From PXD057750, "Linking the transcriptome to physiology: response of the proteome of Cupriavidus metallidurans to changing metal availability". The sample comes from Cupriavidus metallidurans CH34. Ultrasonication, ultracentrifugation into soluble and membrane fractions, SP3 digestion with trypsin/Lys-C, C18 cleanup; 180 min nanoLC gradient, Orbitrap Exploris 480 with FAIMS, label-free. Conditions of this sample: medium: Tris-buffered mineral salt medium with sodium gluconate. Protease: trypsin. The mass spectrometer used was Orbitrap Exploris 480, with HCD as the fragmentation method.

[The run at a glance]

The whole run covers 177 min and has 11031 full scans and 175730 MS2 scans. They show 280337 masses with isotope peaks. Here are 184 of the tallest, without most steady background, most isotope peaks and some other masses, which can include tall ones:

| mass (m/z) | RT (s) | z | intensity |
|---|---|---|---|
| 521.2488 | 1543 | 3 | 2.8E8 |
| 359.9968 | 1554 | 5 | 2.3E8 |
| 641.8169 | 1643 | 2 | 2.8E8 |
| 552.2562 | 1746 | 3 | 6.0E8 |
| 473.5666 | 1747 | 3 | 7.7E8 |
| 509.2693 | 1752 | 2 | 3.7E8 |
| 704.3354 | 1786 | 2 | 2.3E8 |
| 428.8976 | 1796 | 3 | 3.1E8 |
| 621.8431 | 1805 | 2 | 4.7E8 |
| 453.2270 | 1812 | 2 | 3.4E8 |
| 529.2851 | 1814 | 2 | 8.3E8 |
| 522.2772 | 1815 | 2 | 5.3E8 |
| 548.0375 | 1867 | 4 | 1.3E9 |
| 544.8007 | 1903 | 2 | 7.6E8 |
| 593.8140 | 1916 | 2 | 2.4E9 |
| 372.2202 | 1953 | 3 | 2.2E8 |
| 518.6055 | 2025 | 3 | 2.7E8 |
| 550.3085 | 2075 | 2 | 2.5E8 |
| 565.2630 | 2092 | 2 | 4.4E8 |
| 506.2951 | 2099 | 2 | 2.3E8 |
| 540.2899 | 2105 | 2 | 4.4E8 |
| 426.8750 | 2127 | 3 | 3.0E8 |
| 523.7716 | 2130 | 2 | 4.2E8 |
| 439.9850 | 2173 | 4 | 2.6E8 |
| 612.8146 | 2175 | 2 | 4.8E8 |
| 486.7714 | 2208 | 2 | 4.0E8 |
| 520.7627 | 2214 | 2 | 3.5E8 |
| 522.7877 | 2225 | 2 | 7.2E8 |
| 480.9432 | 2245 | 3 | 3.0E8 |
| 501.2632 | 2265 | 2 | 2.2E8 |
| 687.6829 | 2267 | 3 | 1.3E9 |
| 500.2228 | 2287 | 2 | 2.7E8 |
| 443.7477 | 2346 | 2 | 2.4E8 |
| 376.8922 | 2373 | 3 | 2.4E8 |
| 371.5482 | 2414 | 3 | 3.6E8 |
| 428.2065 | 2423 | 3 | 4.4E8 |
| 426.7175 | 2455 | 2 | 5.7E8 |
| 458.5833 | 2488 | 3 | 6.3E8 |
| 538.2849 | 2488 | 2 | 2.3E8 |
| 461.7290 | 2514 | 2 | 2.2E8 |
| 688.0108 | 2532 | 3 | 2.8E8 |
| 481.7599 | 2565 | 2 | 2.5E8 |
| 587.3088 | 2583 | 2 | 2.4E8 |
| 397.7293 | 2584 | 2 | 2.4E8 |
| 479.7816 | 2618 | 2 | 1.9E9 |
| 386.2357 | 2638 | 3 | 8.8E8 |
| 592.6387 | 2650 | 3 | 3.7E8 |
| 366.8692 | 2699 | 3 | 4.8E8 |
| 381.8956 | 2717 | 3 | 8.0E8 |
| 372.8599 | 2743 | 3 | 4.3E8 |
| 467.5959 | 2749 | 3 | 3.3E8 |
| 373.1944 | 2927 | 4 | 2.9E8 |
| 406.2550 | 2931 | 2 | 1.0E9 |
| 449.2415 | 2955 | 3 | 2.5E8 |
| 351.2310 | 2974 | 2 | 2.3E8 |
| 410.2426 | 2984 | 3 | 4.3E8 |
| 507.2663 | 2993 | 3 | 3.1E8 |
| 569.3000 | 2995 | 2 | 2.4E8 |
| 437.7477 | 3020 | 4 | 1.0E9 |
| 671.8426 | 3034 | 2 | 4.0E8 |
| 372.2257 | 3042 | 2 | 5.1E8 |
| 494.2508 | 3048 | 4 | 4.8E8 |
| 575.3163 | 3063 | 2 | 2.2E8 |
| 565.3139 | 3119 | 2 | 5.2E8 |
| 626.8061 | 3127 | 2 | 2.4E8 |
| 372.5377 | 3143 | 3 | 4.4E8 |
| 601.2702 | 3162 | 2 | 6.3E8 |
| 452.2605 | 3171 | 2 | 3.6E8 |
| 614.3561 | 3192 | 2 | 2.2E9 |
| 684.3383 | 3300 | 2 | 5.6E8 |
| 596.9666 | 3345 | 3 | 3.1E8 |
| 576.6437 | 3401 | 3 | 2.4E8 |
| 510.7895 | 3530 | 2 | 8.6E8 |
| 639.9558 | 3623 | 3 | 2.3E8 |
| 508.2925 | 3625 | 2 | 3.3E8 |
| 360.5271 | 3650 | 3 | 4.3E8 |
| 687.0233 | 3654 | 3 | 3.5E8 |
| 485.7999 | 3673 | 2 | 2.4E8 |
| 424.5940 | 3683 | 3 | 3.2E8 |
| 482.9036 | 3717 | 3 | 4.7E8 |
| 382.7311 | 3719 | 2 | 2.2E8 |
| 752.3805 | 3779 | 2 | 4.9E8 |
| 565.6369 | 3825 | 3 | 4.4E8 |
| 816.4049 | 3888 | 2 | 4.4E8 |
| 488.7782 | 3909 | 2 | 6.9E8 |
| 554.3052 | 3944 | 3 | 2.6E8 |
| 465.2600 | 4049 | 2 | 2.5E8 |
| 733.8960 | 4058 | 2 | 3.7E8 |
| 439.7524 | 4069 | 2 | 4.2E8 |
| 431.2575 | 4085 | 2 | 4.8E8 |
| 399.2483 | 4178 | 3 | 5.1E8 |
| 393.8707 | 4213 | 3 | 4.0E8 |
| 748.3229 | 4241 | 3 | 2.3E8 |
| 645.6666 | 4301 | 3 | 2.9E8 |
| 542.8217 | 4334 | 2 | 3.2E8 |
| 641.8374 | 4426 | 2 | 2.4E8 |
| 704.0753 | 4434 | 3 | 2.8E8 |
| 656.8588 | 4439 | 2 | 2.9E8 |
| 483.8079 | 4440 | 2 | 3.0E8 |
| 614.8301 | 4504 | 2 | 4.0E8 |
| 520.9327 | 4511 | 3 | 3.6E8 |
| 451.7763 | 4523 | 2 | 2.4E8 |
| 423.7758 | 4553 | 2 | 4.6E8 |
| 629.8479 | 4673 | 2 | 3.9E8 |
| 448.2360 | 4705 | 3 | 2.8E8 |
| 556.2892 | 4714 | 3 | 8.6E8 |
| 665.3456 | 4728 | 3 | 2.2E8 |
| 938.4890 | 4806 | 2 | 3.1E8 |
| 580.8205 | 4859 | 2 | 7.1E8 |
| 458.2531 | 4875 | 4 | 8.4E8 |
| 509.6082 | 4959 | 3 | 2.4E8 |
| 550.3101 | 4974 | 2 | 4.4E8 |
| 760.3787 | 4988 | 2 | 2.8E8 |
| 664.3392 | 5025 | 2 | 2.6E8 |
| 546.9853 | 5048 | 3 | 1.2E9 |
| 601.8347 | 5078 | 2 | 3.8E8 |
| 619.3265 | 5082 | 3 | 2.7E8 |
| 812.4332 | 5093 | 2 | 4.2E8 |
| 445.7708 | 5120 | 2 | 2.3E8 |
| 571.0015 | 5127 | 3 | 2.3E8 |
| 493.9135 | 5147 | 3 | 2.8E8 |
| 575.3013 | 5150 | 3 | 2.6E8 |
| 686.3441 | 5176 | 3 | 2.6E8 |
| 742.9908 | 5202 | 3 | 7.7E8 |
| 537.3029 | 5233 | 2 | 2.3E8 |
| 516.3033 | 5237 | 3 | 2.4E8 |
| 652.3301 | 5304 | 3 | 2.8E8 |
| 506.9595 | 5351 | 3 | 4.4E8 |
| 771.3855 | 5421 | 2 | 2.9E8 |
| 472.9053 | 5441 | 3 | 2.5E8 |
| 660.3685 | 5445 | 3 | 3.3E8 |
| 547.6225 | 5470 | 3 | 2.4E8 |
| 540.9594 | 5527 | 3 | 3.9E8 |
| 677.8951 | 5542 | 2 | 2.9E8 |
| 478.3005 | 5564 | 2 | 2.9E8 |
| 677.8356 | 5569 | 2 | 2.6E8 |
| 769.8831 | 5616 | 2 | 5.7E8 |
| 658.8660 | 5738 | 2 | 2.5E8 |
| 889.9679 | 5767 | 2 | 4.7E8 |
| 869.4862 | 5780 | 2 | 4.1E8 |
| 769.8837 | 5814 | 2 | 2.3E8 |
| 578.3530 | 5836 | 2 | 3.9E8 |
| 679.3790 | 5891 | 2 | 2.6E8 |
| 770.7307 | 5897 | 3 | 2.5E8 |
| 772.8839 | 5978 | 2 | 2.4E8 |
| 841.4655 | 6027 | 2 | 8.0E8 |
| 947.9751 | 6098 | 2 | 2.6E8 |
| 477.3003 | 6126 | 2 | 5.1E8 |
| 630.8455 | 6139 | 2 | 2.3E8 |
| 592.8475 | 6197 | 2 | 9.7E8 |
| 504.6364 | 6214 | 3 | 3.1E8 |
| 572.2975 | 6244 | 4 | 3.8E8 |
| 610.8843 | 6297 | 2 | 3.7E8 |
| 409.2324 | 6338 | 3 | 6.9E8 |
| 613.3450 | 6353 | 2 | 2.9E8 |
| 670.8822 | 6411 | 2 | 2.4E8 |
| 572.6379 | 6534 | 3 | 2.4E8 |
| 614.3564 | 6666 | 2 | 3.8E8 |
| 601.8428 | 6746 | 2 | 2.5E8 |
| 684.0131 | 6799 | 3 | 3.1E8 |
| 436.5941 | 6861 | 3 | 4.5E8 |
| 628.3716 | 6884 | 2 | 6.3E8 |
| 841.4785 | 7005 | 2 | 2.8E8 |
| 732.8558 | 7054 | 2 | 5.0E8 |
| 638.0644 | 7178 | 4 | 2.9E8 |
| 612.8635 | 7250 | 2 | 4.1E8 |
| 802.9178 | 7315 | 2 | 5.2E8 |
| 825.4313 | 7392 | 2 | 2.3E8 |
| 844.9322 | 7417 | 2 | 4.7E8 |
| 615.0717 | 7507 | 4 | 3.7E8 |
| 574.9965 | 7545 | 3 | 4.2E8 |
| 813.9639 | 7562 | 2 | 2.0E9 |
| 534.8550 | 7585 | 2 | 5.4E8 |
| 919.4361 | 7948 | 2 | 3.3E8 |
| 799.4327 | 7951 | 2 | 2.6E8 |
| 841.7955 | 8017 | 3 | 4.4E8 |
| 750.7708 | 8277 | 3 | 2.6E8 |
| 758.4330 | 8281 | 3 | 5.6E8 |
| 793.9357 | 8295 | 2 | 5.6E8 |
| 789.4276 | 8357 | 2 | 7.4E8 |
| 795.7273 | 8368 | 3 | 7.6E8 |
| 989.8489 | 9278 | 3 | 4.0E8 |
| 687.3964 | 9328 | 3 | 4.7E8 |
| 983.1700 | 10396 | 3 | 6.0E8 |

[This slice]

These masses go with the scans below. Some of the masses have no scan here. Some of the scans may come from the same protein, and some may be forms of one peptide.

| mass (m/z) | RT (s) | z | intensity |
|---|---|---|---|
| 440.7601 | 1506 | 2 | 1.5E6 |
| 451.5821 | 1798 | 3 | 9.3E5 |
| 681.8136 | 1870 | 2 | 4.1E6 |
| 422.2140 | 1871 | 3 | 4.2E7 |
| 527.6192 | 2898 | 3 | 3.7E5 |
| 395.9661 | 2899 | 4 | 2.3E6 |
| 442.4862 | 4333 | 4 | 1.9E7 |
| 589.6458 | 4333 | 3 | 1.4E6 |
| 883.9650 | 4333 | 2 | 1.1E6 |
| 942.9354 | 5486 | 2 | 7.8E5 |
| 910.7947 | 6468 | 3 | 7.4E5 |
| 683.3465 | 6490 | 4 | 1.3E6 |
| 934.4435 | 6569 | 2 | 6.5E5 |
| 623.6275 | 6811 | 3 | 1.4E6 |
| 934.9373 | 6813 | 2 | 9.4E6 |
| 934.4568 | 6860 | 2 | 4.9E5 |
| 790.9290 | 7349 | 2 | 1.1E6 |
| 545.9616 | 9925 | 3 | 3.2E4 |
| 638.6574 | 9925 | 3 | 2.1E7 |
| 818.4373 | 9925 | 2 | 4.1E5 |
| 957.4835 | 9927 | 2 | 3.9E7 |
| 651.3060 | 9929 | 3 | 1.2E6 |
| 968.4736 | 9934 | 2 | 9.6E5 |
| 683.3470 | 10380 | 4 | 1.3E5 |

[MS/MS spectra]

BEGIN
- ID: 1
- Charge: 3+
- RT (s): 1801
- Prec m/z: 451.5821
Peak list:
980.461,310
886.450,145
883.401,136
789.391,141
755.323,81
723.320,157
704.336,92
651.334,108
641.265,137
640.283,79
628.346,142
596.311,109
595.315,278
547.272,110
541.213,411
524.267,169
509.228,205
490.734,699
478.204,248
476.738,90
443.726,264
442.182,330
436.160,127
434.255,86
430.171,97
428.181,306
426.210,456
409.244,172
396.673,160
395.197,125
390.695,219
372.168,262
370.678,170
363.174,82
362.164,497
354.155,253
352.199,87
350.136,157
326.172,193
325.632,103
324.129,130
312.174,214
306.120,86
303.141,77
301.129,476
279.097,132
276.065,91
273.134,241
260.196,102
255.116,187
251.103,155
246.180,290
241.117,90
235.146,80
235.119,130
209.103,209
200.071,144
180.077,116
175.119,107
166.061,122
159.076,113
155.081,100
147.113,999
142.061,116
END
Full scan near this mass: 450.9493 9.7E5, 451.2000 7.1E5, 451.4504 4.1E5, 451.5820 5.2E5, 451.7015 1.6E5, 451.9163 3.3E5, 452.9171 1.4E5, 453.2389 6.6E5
Ion assignments: y1 +K (147.113), y2 +I (260.196), y10++ (628.346), b5 (651.334), b5++ (326.172), b6++ +E (390.695), b7++ +A (426.210), b8 +E (980.461), b8++ (490.734), b9++ +L (547.272), b10-NH3++ (595.315)
Best match: PYRPHEAELIK (confidence 99%)
From: Isocitrate dehydrogenase [NADP] (icdA, Q1LGX5)

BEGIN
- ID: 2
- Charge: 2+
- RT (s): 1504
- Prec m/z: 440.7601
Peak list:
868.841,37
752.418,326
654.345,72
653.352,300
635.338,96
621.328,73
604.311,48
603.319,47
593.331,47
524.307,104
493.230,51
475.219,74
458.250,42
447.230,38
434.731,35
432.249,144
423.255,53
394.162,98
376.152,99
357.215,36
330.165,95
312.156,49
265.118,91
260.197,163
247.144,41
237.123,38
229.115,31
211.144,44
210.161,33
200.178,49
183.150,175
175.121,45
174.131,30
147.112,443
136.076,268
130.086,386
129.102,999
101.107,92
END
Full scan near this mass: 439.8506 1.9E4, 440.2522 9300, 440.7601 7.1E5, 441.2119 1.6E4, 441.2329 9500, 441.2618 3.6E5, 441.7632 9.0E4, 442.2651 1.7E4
Ion assignments: y1 +K (147.112), y2 +L (260.197), y3 +Y (423.255), y4 +T (524.307), y5 +E (653.352), y6 +V (752.418), b3 +KVE (357.215), b5 +TY (621.328), y1-H2O (129.102), y1-NH3 (130.086), y5-H2O (635.338), b2-H2O (210.161), b2-NH3 (211.144), b5-H2O (603.319), a1 (101.107), a2 (200.178), a5 (593.331), precursor-NH3++ (432.249), internal-TY-CO (237.123), internal-TY (265.118), internal-VET-H2O (312.156), internal-VET (330.165), internal-ETY-H2O (376.152), internal-ETY (394.162), internal-VETY (493.230), immonium Y (136.076)
Best match: KVETYLK (confidence 99%)
From: Isocitrate dehydrogenase [NADP] (icdA, Q1LGX5)

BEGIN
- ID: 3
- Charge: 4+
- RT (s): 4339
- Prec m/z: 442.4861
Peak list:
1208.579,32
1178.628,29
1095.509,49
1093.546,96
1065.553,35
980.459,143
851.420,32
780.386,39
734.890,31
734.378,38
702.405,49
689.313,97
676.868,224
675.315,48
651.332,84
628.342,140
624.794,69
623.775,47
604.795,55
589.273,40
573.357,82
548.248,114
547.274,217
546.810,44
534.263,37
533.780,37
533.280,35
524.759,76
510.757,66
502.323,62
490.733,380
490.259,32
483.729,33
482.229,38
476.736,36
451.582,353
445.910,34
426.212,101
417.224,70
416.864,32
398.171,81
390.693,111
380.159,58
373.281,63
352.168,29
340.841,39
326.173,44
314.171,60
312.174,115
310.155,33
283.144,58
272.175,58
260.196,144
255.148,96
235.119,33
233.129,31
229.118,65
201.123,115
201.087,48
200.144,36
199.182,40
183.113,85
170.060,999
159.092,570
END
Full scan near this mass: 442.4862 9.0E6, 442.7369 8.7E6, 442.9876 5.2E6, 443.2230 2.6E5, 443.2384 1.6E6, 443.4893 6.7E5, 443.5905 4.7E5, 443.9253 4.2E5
Ion assignments: y2 +IK (260.196), y3 +L (373.281), y4 +E (502.323), y5 +A (573.357), y6 +E (702.405), y9++ +RPH (546.810), y10++ +Y (628.342), y11++ +P (676.868), y11+++ (451.582), y12++ +D (734.378), b5 (675.315), b8-NH3++ (524.759), b9-NH3++ (589.273), b10-NH3++ (624.794), b11-NH3++ (689.313), a2 (272.175), internal-AEL (314.171), internal-LDP (326.173), internal-PYR (417.224), internal-PYRPH (651.332), immonium W (159.092)
Best match: WLDPYRPHEAELIK (confidence 99%)
From: Isocitrate dehydrogenase [NADP] (icdA, Q1LGX5)

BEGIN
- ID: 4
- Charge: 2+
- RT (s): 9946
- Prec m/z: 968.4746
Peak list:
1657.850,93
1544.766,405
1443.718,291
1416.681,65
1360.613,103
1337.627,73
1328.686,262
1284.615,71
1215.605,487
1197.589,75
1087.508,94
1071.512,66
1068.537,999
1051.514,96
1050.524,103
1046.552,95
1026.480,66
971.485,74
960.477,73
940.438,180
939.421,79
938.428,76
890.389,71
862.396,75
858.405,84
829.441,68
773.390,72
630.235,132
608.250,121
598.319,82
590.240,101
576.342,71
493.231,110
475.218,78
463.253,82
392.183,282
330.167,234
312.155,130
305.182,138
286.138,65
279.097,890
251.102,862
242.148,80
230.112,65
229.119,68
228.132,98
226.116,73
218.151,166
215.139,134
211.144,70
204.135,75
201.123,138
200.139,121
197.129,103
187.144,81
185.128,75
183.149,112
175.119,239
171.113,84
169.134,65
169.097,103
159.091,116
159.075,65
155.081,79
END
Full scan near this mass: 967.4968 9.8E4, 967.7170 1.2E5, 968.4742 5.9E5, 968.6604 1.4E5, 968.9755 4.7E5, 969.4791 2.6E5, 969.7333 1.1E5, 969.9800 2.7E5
Ion assignments: y2 +AK (218.151), y3 +S (305.182), y5 +GT (463.253), y6 +L (576.342), y8 +ME[Cation:Na] (858.405), y9 +I (971.485), y10 +P (1068.537), y11 +F (1215.605), y12 +L (1328.686), y13 +D (1443.718), y14 +T (1544.766), y15 +L (1657.850), b2 +DY (279.097), b3 +L (392.183), b4 +T (493.231), b11 (1360.613), y2-H2O (200.139), y2-NH3 (201.123), y10-H2O (1050.524), y10-NH3 (1051.514), y11-H2O (1197.589), b4-H2O (475.218), b5-H2O (590.240), a2 (251.102), internal-GT (159.075), internal-LG (171.113), internal-PI-CO (183.149), internal-LT-CO (187.144), internal-LT-H2O (197.129), internal-PI (211.144), internal-LT (215.139), internal-DL (229.119), internal-LTD-H2O (312.155), internal-LTD (330.167)
Best match: DYLTDLFPIMELGTSAK, carrying a sodium ion in place of a proton (+21.982 Da) at an undetermined site (confidence 90%)
From: Isocitrate dehydrogenase [NADP] (icdA, Q1LGX5)

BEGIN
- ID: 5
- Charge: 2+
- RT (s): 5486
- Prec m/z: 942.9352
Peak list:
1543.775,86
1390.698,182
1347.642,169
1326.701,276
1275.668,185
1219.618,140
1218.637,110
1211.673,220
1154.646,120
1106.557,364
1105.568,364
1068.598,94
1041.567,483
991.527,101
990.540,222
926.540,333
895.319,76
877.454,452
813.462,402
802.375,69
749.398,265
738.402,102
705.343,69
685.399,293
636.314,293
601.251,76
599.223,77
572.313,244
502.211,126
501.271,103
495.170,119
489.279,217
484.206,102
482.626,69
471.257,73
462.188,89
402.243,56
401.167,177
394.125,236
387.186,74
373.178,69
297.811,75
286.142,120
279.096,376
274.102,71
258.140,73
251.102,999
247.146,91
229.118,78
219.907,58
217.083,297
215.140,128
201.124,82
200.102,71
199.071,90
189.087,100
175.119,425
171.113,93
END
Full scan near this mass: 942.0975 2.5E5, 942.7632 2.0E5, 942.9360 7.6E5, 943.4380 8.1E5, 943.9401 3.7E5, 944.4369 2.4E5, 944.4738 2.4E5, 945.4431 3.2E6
Ion assignments: y1 +R (175.119), y3 +QV (402.243), y4 +S (489.279), y5 +M[Oxidation] (636.314), y6 +I (749.398), y7 +Q (877.454), y8 +I (990.540), y9 +D (1105.568), y10 +L (1218.637), y11 +G (1275.668), y12 +N[Deamidated] (1390.698), b2 +DY (279.096), b3 +D (394.125), b4 +T (495.170), b8 (895.319), y5-CH4SO (572.313), y6-CH4SO (685.399), y7-CH4SO (813.462), y8-CH4SO (926.540), y9-CH4SO (1041.567), y10-CH4SO (1154.646), y11-CH4SO (1211.673), y12-CH4SO (1326.701), a2 (251.102), internal-GL (171.113), internal-DT-CO (189.087), internal-DT-H2O (199.071), internal-LD-CO (201.124), internal-DT (217.083), internal-LD (229.118), internal-TN[Deamidated]G (274.102), internal-TN[Deamidated]GL (387.186), internal-N[Deamidated]GLD (401.167)
Best match: DYDTN[Deamidated]GLDIQIM[Oxidation]SQVR (confidence 90%)
From: Isocitrate dehydrogenase [NADP] (icdA, Q1LGX5)

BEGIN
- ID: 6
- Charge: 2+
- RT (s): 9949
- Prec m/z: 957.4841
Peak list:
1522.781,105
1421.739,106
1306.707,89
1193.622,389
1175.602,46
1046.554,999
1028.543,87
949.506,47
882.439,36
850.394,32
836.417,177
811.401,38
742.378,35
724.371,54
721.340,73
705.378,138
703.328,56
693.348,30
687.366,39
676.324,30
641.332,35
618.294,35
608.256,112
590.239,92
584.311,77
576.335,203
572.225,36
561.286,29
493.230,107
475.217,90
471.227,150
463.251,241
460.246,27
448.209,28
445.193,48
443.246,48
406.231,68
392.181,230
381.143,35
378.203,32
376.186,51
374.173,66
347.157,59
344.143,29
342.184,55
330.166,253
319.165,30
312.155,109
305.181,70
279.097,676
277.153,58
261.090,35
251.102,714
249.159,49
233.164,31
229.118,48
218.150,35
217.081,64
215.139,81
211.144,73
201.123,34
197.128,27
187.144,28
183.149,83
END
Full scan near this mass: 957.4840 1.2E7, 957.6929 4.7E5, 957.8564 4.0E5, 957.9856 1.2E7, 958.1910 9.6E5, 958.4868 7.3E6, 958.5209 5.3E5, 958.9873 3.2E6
Compared with scan 4, this peptide measures about 21.98 Da lighter. Recurring here: scan 4's b2, b3, b4, y2, y3, y5 and y6. Moved by the same mass: scan 4's y8 to 836.417, y9 to 949.506, y10 to 1046.554, y11 to 1193.622, y12 to 1306.707.
Ion assignments: y2 +AK (218.150), y3 +S (305.181), y4 +T (406.231), y5 +G (463.251), y6 +L (576.335), y7 +E (705.378), y8 +M (836.417), y9 +I (949.506), y10 +P (1046.554), y11 +F (1193.622), y12 +L (1306.707), y13 +D (1421.739), y14 +T (1522.781), b2 +DY (279.097), b3 +L (392.181), b4 +T (493.230), b5 +D (608.256), b6 +L (721.340), y2-NH3 (201.123), y7-H2O (687.366), y10-H2O (1028.543), y11-H2O (1175.602), b2-H2O (261.090), b3-H2O (374.173), b4-H2O (475.217), b6-H2O (703.328), b7-H2O (850.394), a2 (251.102), a6 (693.348), internal-PI-CO (183.149), internal-LT-CO (187.144), internal-LT-H2O (197.128), internal-PI (211.144), internal-LT (215.139), internal-TD (217.081), internal-DL (229.118), internal-YL-CO (249.159), internal-YL (277.153), internal-LTD-H2O (312.155), internal-LTD (330.166), internal-PIM (342.184), internal-DLF (376.186), internal-YLT (378.203), internal-LTDL (443.246), internal-PIME (471.227), internal-PIMEL (584.311), internal-PIMELG (641.332)
Best match: DYLTDLFPIMELGTSAK (confidence 99%)
From: Isocitrate dehydrogenase [NADP] (icdA, Q1LGX5)

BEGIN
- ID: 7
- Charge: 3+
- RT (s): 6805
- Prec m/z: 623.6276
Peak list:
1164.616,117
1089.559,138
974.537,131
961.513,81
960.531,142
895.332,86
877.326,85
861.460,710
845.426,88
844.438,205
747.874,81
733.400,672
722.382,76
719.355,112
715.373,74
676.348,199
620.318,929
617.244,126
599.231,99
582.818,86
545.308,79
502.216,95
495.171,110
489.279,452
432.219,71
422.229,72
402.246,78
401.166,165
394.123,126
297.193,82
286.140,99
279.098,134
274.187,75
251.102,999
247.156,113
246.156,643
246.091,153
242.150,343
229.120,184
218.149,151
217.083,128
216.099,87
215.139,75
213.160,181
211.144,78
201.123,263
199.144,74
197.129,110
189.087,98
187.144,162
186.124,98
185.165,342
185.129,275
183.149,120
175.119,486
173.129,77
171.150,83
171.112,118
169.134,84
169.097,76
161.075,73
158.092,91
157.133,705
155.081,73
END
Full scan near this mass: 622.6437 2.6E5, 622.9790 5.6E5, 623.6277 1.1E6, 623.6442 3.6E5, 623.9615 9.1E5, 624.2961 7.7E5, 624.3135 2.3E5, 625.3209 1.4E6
Compared with scan 5, this peptide measures about 15.99 Da lighter. Shared peaks include scan 5's b2, b3, b4, b8, y1, y3 and y4. Shifted by that mass: that scan's y5 to 620.318, y6 to 733.400, y7 to 861.460, y8 to 974.537, y9 to 1089.559.
Ion assignments: y1 +R (175.119), y2 +V (274.187), y3 +Q (402.246), y4 +S (489.279), y5 +M (620.318), y6 +I (733.400), y7 +Q (861.460), y8 +I (974.537), y9 +D (1089.559), b2 +DY (279.098), b3 +D (394.123), b4 +T (495.171), b8 (895.332), y1-NH3 (158.092), y7-NH3 (844.438), y7-H2O++ (422.229), b8-H2O (877.326), a2 (251.102), internal-GL (171.112), internal-DT-CO (189.087), internal-LD-CO (201.123), internal-SQ (216.099), internal-DT (217.083), internal-LD (229.120), internal-IQ (242.150), internal-N[Deamidated]GL (286.140), internal-N[Deamidated]GLD (401.166)
Best match: DYDTN[Deamidated]GLDIQIMSQVR (confidence 90%)
From: Isocitrate dehydrogenase [NADP] (icdA, Q1LGX5)

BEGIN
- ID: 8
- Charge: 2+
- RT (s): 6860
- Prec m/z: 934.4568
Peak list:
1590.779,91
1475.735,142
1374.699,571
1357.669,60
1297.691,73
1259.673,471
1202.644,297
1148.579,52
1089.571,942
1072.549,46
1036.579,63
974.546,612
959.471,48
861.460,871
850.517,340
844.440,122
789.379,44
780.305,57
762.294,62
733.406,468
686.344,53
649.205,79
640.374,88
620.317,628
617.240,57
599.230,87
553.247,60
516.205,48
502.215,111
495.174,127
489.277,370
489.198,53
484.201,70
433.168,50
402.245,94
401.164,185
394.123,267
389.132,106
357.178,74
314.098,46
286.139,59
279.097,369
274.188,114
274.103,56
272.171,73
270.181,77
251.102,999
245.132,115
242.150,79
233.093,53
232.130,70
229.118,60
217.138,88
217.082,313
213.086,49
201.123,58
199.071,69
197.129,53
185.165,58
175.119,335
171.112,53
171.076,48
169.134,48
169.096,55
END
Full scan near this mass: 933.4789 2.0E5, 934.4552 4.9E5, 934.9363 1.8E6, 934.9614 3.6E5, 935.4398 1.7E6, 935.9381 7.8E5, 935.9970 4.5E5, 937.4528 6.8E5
Relative to scan 7, this peptide measures about 0.96 Da lighter. The peaks in common include scan 7's y2, y3, y4, y5, y6, y7, y8 and y9.
Ion assignments: y1 +R (175.119), y2 +V (274.188), y3 +Q (402.245), y4 +S (489.277), y5 +M (620.317), y6 +I (733.406), y7 +Q (861.460), y8 +I (974.546), y9 +D (1089.571), y10 +L (1202.644), y11 +G (1259.673), b2 +DY (279.097), b3 +D (394.123), b4 +T (495.174), y7-NH3 (844.440), y9-NH3 (1072.549), b6-NH3 (649.205), b7-NH3 (762.294), a2 (251.102), internal-GL (171.112), internal-DT-H2O (199.071), internal-LD-CO (201.123), internal-DT (217.082), internal-IM-CO (217.138), internal-LD (229.118), internal-IQ (242.150), internal-IM (245.132), internal-GLD (286.139), internal-DIQ (357.178)
Best match: DYDTNGLDIQIMSQVR (confidence 90%)
From: Isocitrate dehydrogenase [NADP] (icdA, Q1LGX5)

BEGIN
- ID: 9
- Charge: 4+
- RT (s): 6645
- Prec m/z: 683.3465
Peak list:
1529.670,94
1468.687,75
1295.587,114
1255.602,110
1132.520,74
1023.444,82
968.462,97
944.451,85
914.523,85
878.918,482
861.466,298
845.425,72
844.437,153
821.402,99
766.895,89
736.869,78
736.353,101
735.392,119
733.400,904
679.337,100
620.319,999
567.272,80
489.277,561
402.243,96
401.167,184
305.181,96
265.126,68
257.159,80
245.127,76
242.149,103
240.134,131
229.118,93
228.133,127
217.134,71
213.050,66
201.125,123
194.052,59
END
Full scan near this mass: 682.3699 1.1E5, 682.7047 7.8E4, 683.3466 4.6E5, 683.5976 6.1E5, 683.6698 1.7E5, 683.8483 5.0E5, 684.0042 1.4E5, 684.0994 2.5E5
Ion assignments: y3 +QVR (402.243), y4 +S (489.277), y5 +M (620.319), y6 +I (733.400), y7 +Q (861.466), b10 (1255.602), b12++ +TN[Deamidated] (736.353), b14++ +GL (821.402), b15++ +D (878.918), y2-NH3 (257.159), y7-NH3 (844.437), y12-NH3++ (679.337), internal-VE-CO (201.125), internal-QV (228.133), internal-VE (229.118), internal-IQ (242.149), internal-N[Deamidated]GLD (401.167)
Best match: KVETYLKDYDTN[Deamidated]GLDIQIMSQVR (confidence 40%) / another sequence or form (confidence 60%)
From: Isocitrate dehydrogenase [NADP] (icdA, Q1LGX5), if the peptide is right

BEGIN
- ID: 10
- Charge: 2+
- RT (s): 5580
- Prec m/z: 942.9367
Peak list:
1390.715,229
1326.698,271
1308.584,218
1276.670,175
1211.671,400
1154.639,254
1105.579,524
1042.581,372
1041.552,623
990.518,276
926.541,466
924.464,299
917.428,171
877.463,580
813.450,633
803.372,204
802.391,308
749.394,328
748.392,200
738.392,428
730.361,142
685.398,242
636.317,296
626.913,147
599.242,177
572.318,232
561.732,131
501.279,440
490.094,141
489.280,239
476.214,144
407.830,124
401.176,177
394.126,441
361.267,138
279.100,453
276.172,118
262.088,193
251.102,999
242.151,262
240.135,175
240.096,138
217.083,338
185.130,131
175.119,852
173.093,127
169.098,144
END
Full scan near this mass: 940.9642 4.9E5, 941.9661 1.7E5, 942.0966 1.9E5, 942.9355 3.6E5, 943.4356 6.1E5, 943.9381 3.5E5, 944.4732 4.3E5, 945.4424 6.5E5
The same precursor as scan 5, but 2 min later. The peaks in common include scan 5's b3, y1, y4, y5, y6, y7, y9 and y12.
Ion assignments: y1 +R (175.119), y4 +SQV (489.280), y5 +M[Oxidation] (636.317), y6 +I (749.394), y7 +Q (877.463), y9 +DI (1105.579), y12 +N[Deamidated]GL (1390.715), b2 +DY (279.100), b3 +D (394.126), y5-CH4SO (572.318), y8-CH4SO (926.541), a2 (251.102)
Best match: DYDTN[Deamidated]GLDIQIM[Oxidation]SQVR (confidence 90%)
From: Isocitrate dehydrogenase [NADP] (icdA, Q1LGX5)

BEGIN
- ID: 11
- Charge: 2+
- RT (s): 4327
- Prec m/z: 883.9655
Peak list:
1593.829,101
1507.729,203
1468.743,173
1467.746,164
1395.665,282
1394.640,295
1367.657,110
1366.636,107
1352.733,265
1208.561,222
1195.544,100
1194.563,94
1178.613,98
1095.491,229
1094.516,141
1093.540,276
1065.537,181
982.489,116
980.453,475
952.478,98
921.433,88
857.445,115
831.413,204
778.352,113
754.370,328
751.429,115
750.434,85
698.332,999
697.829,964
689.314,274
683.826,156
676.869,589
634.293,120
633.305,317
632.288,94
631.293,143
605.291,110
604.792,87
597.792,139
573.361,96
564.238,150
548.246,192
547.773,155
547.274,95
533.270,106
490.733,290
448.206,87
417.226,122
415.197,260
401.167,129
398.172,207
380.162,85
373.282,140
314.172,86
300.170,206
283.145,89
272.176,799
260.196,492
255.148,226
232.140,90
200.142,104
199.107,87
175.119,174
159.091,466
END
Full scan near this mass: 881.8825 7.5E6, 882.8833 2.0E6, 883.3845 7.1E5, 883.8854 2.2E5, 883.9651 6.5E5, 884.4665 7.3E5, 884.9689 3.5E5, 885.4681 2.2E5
Same neutral mass as scan 3, in a different charge state and at about the same time. Recurring here: scan 3's y2, y3, y5 and y11++.
Ion assignments: y2 +IK (260.196), y3 +L (373.282), y5 +AE (573.361), y11 (1352.733), y11++ (676.869), y12 +D (1467.746), b2 +WL (300.170), b3 +D (415.197), b6 +PYR (831.413), b8 +PH (1065.537), b8++ (533.270), b9 +E (1194.563), b9++ (597.792), b10++ +A (633.305), b11 +E (1394.640), b11++ (697.829), b12 +L (1507.729), b12++ (754.370), b11-NH3++ (689.314), a2 (272.176), internal-AEL (314.172), internal-PYR (417.226), internal-PHEAE (564.238), immonium W (159.091), b11++ isotope (698.332), y12 isotope (1468.743)
Best match: WLDPYRPHEAELIK (confidence 99%)
From: Isocitrate dehydrogenase [NADP] (icdA, Q1LGX5)

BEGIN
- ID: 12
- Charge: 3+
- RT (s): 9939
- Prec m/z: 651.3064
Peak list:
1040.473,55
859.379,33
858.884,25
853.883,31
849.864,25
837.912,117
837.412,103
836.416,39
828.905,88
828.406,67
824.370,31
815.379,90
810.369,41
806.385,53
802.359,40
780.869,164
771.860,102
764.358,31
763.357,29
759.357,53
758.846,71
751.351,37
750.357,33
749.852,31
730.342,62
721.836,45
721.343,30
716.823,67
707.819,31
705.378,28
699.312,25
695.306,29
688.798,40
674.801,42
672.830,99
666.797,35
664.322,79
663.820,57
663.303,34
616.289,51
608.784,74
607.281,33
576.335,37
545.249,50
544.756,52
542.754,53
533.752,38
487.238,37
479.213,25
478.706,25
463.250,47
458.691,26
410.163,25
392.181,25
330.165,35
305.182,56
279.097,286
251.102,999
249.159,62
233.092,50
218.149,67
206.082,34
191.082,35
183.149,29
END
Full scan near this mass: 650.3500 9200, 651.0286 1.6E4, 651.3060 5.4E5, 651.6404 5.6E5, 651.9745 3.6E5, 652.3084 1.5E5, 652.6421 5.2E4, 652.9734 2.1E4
Ion assignments: -
Best match: not identified

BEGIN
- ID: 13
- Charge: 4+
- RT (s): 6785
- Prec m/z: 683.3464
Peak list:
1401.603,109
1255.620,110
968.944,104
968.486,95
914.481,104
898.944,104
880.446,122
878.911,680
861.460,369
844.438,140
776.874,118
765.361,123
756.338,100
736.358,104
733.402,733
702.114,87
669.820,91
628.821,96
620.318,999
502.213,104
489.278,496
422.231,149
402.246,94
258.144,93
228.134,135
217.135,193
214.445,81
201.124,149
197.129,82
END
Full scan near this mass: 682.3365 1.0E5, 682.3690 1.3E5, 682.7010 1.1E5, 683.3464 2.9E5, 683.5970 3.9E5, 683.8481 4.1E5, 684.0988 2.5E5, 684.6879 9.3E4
Against scan 7, the neutral mass is about 861.50 Da heavier. Recurring here: that scan's y3, y4, y5, y6 and y7. Moved by the same mass: that scan's b3 to 1255.620 (b10 here).
Ion assignments: y3 +QVR (402.246), y4 +S (489.278), y5 +M (620.318), y6 +I (733.402), y7 +Q (861.460), b10 (1255.620), b12++ +TN[Deamidated] (736.358), b15++ +GLD (878.911), y7-NH3 (844.438), y7-H2O++ (422.231), internal-QV (228.134)
Best match: KVETYLKDYDTN[Deamidated]GLDIQIMSQVR (confidence 90%)
From: Isocitrate dehydrogenase [NADP] (icdA, Q1LGX5)

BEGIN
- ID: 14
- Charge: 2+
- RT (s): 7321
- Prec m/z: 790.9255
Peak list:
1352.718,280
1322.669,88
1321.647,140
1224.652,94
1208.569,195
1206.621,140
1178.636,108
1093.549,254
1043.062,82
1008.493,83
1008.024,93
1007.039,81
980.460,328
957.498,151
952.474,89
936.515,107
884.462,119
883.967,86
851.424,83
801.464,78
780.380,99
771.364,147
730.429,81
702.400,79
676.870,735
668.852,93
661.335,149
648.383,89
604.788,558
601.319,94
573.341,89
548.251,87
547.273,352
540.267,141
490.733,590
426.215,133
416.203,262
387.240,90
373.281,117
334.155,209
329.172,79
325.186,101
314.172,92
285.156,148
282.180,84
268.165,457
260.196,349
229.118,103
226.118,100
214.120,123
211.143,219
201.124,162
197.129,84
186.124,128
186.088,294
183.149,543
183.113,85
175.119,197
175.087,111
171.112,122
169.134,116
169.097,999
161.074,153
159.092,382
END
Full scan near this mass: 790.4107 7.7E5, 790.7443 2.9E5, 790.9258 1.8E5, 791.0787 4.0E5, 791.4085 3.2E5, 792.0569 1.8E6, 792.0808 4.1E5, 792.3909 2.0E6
Compared with scan 3, this peptide measures about 186.08 Da lighter. Shared peaks include scan 3's y2, y3, y6 and y11++.
Ion assignments: y2 +IK (260.196), y3 +L (373.281), y6 +EAE (702.400), y8 +PH (936.515), y11++ +PYR (676.870), b2 +LD (229.118), b8 (1008.493), b9++ +A (540.267), b10 +E (1208.569), b10++ (604.788), b11 +L (1321.647), b11++ (661.335), a2 (201.124), internal-AEL (314.172), internal-PYRPHE (780.380)
Best match: LDPYRPHEAELIK (confidence 99%)
From: Isocitrate dehydrogenase [NADP] (icdA, Q1LGX5)

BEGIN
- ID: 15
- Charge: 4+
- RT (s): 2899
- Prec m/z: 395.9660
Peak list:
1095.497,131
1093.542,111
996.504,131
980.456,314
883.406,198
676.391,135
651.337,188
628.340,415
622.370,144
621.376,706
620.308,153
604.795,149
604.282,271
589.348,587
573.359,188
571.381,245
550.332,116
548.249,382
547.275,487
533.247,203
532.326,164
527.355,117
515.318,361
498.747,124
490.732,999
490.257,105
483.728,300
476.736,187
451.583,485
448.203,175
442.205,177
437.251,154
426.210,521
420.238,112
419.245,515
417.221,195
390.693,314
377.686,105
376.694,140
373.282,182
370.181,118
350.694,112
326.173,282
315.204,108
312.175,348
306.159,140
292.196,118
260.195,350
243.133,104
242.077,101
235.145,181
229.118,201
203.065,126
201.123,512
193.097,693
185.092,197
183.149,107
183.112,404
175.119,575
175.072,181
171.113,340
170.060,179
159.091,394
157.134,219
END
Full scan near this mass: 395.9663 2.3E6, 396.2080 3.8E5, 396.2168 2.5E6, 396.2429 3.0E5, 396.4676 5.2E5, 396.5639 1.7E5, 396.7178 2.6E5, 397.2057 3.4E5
Same neutral mass as scan 14, at another charge, but 74 min earlier. The peaks in common include scan 14's b2, b10++, y2 and y3.
Ion assignments: y2 +IK (260.195), y3 +L (373.282), y5 +AE (573.359), y7++ +HE (420.238), y10++ +YRP (628.340), y11+++ +P (451.583), b2 +LD (229.118), b3 +P (326.173), b10++ (604.795), a2 (201.123)
Best match: LDPYRPHEAELIK (confidence 95%)
From: Isocitrate dehydrogenase [NADP] (icdA, Q1LGX5)

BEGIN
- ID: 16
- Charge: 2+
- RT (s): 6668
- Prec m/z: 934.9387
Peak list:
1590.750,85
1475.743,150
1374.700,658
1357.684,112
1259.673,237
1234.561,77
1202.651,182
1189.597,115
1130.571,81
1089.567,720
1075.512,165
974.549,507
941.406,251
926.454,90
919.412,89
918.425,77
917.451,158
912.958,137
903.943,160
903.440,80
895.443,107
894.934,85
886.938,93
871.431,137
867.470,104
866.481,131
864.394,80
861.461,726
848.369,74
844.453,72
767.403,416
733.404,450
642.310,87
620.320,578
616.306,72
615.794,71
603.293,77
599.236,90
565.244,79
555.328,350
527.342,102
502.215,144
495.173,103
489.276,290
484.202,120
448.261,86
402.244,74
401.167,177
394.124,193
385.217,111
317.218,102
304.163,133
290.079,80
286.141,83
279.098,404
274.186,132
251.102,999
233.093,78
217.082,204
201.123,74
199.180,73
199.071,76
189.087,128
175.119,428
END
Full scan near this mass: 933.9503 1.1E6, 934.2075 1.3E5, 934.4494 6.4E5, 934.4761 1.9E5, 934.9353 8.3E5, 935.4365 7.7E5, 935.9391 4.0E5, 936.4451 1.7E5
Same neutral mass as scan 7, in a different charge state, but 2 min earlier. The peaks in common include scan 7's y2, y3, y4, y5, y6, y7, y8 and y9.
Ion assignments: y1 +R (175.119), y2 +V (274.186), y3 +Q (402.244), y4 +S (489.276), y5 +M (620.320), y6 +I (733.404), y7 +Q (861.461), y8 +I (974.549), y9 +D (1089.567), y10 +L (1202.651), y11 +G (1259.673), y12 +N[Deamidated] (1374.700), y13 +T (1475.743), y14 +D (1590.750), b2 +DY (279.098), b3 +D (394.124), b4 +T (495.173), y3-NH3 (385.217), y5-NH3 (603.293), y12-NH3 (1357.684), a2 (251.102), internal-DT-CO (189.087), internal-DT-H2O (199.071), internal-DT (217.082), internal-N[Deamidated]GL (286.141), internal-N[Deamidated]GLD (401.167)
Best match: DYDTN[Deamidated]GLDIQIMSQVR (confidence 99%)
From: Isocitrate dehydrogenase [NADP] (icdA, Q1LGX5)

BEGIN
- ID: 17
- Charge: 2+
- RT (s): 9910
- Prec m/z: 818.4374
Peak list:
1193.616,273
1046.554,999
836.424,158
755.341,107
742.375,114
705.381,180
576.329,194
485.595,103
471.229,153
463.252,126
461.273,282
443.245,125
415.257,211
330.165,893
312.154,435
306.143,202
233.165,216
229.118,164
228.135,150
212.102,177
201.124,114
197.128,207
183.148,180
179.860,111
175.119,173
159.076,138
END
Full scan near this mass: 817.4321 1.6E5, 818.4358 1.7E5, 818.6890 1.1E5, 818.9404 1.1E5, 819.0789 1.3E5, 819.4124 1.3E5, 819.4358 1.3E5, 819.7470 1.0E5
Relative to scan 6, the neutral mass is about 278.09 Da lighter. Recurring here: scan 6's y5, y6, y7, y8, y10 and y11. Moved by the same mass: scan 6's b5 to 330.165 (b3 here), b6 to 443.245 (b4 here).
Ion assignments: y5 (463.252), y6 +L (576.329), y7 +E (705.381), y8 +M (836.424), y10 +PI (1046.554), y11 +F (1193.616), b3 +LTD (330.165), b4 +L (443.245), y2-NH3 (201.124), b2-H2O (197.128), b3-H2O (312.154), a4 (415.257), internal-GT (159.076), internal-DL (229.118), internal-PIME (471.229)
Best match: LTDLFPIMELGTSAK (confidence 99%)
From: Isocitrate dehydrogenase [NADP] (icdA, Q1LGX5)

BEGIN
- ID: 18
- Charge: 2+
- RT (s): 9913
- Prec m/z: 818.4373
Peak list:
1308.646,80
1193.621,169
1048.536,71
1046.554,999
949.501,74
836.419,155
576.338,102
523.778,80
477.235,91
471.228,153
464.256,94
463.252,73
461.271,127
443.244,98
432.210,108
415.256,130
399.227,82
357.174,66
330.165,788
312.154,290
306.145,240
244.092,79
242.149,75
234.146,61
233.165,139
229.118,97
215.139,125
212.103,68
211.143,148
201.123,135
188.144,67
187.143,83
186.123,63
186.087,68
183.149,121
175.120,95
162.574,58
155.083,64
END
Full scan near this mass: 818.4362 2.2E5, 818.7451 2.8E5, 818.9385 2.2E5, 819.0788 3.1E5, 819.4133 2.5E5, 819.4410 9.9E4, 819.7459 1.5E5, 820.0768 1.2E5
The same precursor as scan 17 and at about the same time. The peaks in common include scan 17's b3, b4, y5, y6, y8, y10 and y11.
Ion assignments: y5 (463.252), y6 +L (576.338), y8 +ME (836.419), y9 +I (949.501), y10 +P (1046.554), y10++ (523.778), y11 +F (1193.621), b2 +LT (215.139), b3 +D (330.165), b4 +L (443.244), y2-NH3 (201.123), b3-H2O (312.154), a2 (187.143), a4 (415.256), internal-PI-CO (183.149), internal-PI (211.143), internal-DL (229.118), internal-PIME (471.228), internal-TDLF (477.235)
Best match: LTDLFPIMELGTSAK (confidence 99%)
From: Isocitrate dehydrogenase [NADP] (icdA, Q1LGX5)

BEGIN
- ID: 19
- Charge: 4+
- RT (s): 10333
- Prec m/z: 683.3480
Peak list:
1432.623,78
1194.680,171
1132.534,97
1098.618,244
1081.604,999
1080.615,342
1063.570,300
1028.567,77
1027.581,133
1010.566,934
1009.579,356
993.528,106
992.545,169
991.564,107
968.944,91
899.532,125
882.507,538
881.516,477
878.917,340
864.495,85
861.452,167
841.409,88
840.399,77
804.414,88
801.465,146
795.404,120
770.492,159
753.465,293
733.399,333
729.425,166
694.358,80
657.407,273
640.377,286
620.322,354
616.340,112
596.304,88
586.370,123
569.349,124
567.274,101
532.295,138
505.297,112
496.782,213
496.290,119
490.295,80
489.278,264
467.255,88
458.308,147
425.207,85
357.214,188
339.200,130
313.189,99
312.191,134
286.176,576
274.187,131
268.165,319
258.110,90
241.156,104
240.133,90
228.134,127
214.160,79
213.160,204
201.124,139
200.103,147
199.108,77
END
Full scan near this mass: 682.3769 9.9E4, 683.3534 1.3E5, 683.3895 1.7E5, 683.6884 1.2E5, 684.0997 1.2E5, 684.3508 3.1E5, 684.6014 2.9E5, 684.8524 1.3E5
The same precursor as scan 13, but 59 min later. The peaks in common include that scan's b15++, y4, y5, y6 and y7.
Ion assignments: y2 +VR (274.187), y4 +SQ (489.278), y5 +M (620.322), y6 +I (733.399), y7 +Q (861.452), b3 +KVE (357.214), b15++ (878.917), b3-H2O (339.200)
Best match: KVETYLKDYDTN[Deamidated]GLDIQIMSQVR (confidence 85%) / another sequence or form (confidence 15%)
From: Isocitrate dehydrogenase [NADP] (icdA, Q1LGX5)

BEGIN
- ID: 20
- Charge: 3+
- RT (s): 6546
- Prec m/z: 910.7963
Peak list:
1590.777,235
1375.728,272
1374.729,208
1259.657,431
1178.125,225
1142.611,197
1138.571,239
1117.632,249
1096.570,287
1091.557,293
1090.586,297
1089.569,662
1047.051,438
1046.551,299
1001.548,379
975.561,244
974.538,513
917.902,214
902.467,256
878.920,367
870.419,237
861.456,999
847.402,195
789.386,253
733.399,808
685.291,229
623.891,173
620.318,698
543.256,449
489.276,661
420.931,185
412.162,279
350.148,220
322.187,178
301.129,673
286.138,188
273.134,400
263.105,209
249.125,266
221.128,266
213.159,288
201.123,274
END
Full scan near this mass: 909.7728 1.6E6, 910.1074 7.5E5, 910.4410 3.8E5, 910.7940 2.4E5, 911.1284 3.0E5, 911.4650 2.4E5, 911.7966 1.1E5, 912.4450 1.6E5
Same neutral mass as scan 19, at another charge, but 63 min earlier. Shared peaks include scan 19's b15++, y4, y5, y6 and y7.
Ion assignments: y4 (489.276), y5 +M (620.318), y6 +I (733.399), y7 +Q (861.456), y8 +I (974.538), y9 +D (1089.569), y11 +GL (1259.657), y14 +DTN[Deamidated] (1590.777), b15++ (878.920), internal-N[Deamidated]GL (286.138)
Best match: KVETYLKDYDTN[Deamidated]GLDIQIMSQVR (confidence 85%) / another sequence or form (confidence 15%)
From: Isocitrate dehydrogenase [NADP] (icdA, Q1LGX5)

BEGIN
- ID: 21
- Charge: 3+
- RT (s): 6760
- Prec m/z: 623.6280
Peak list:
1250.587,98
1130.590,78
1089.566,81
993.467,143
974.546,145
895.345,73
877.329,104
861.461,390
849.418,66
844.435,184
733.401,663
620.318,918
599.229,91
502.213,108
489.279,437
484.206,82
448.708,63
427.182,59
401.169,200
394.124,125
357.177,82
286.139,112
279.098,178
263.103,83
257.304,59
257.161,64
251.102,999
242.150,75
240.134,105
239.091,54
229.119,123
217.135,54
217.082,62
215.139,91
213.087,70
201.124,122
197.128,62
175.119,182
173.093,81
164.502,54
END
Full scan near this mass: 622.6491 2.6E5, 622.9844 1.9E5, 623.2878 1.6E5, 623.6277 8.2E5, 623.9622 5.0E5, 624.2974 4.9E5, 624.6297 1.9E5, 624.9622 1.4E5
Same neutral mass as scan 16, in a different charge state, but 2 min later. The peaks in common include that scan's b3, y1, y4, y5, y6, y7, y8 and y9.
Ion assignments: y1 +R (175.119), y4 +SQV (489.279), y5 +M (620.318), y6 +I (733.401), y7 +Q (861.461), y8 +I (974.546), y9 +D (1089.566), b2 +DY (279.098), b3 +D (394.124), y2-NH3 (257.161), y7-NH3 (844.435), b8-H2O (877.329), a2 (251.102), internal-LD-CO (201.124), internal-DT (217.082), internal-LD (229.119), internal-IQ (242.150), internal-N[Deamidated]GL (286.139), internal-DIQ (357.177), internal-N[Deamidated]GLD (401.169)
Best match: DYDTN[Deamidated]GLDIQIMSQVR (confidence 90%)
From: Isocitrate dehydrogenase [NADP] (icdA, Q1LGX5)

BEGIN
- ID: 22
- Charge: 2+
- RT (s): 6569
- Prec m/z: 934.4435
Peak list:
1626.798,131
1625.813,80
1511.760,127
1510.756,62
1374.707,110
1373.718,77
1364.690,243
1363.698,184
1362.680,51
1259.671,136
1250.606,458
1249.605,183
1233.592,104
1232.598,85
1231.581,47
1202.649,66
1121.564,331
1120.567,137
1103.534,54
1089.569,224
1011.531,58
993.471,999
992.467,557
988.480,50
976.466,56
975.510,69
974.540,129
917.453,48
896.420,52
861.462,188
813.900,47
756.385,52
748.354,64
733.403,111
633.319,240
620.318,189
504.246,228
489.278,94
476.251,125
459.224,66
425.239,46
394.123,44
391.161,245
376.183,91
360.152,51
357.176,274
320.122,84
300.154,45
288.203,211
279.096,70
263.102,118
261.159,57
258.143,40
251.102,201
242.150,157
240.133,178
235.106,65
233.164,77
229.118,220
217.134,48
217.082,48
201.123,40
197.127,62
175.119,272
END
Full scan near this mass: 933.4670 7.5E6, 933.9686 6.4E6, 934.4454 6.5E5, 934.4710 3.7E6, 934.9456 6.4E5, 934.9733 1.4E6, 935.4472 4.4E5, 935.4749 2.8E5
Same precursor as scan 8, but 5 min earlier. The peaks in common include that scan's y4, y5, y6, y7, y8, y9, y10 and y11.
Ion assignments: y1 +R (175.119), y4 +SQV (489.278), y5 +M (620.318), y6 +I (733.403), y7 +Q (861.462), y8 +I (974.540), y9 +D (1089.569), y10 +L (1202.649), y11 +G (1259.671), y12 +N (1373.718), b2 +DY (279.096), b3 +D (394.123), a2 (251.102)
Best match: DYDTNGLDIQIMSQVR (confidence 99%)
From: Isocitrate dehydrogenase [NADP] (icdA, Q1LGX5)

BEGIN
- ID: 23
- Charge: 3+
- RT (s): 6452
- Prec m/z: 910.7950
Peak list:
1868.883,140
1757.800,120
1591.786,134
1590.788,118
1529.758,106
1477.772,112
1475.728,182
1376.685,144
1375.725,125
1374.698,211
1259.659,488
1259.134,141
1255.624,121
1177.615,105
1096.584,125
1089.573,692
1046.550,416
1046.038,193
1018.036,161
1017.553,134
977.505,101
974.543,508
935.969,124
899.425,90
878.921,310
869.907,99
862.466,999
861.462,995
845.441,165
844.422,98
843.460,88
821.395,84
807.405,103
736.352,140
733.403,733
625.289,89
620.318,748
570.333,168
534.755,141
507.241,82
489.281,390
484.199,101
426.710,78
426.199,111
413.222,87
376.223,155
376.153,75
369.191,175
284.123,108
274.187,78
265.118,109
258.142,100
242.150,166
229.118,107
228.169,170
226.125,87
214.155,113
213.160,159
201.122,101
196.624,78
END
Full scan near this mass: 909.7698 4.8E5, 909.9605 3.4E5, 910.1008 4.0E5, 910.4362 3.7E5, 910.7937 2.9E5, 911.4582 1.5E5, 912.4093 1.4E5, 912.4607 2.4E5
Same neutral mass as scan 19, in a different charge state, but 65 min earlier. Shared peaks include that scan's b15++, y2, y4, y5, y6 and y7.
Ion assignments: y2 +VR (274.187), y4 +SQ (489.281), y5 +M (620.318), y6 +I (733.403), y7 +Q (861.462), y8 +I (974.543), y9 +D (1089.573), y11 +GL (1259.659), y12 +N[Deamidated] (1374.698), y13 +T (1475.728), y14 +D (1590.788), y16 +DY (1868.883), b2 +KV (228.169), b10 (1255.624), b12++ +TN[Deamidated] (736.352), b14++ +GL (821.395), b15++ +D (878.921), y7-H2O (843.460), y7-NH3 (844.422), b15-H2O++ (869.907), internal-VE-CO (201.122), internal-IQ-CO (214.155), internal-VE (229.118), internal-IQ (242.150), internal-TY (265.118), internal-ETYL (507.241), y7 isotope (862.466), y14 isotope (1591.786)
Best match: KVETYLKDYDTN[Deamidated]GLDIQIMSQVR (confidence 98%)
From: Isocitrate dehydrogenase [NADP] (icdA, Q1LGX5)

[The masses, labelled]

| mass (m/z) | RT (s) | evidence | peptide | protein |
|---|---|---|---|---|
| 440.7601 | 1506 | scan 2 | KVETYLK | icdA |
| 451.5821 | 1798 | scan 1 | PYRPHEAELIK | icdA |
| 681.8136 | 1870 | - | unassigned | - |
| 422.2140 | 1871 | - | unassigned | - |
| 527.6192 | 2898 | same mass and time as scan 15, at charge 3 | LDPYRPHEAELIK | icdA |
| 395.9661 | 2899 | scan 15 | LDPYRPHEAELIK | icdA |
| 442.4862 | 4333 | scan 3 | WLDPYRPHEAELIK | icdA |
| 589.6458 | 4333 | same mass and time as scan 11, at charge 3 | WLDPYRPHEAELIK | icdA |
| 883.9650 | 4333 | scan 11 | WLDPYRPHEAELIK | icdA |
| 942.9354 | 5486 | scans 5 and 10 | DYDTN[Deamidated]GLDIQIM[Oxidation]SQVR | icdA |
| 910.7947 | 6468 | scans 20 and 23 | KVETYLKDYDTN[Deamidated]GLDIQIMSQVR | icdA |
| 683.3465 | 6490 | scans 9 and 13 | KVETYLKDYDTN[Deamidated]GLDIQIMSQVR | icdA |
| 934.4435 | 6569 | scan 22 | DYDTNGLDIQIMSQVR | icdA |
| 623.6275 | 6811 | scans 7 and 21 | DYDTN[Deamidated]GLDIQIMSQVR | icdA |
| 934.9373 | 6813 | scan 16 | DYDTN[Deamidated]GLDIQIMSQVR | icdA |
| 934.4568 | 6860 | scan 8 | DYDTNGLDIQIMSQVR | icdA |
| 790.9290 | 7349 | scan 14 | LDPYRPHEAELIK | icdA |
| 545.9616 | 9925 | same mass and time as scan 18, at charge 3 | LTDLFPIMELGTSAK | icdA |
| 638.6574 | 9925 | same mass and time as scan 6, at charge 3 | DYLTDLFPIMELGTSAK | icdA |
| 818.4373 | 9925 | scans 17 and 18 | LTDLFPIMELGTSAK | icdA |
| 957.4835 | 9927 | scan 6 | DYLTDLFPIMELGTSAK | icdA |
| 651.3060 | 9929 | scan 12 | unassigned | - |
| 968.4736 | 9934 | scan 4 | DYLTDLFPIMELGTSAK plus a sodium ion in place of a proton (+21.982 Da), site not determined | icdA |
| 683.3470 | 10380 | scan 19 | KVETYLKDYDTN[Deamidated]GLDIQIMSQVR | icdA |

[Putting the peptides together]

- Scans 1, 2, 3, 4, 5, 6, 7, 8, 10, 11, 13, 14, 15, 16, 17, 18, 19, 20, 21, 22 and 23: 8 peptides of Isocitrate dehydrogenase [NADP] (icdA, Q1LGX5). These scans cover residues 492-528 and 553-569 of its 747 residues. Scan 9 may belong here too.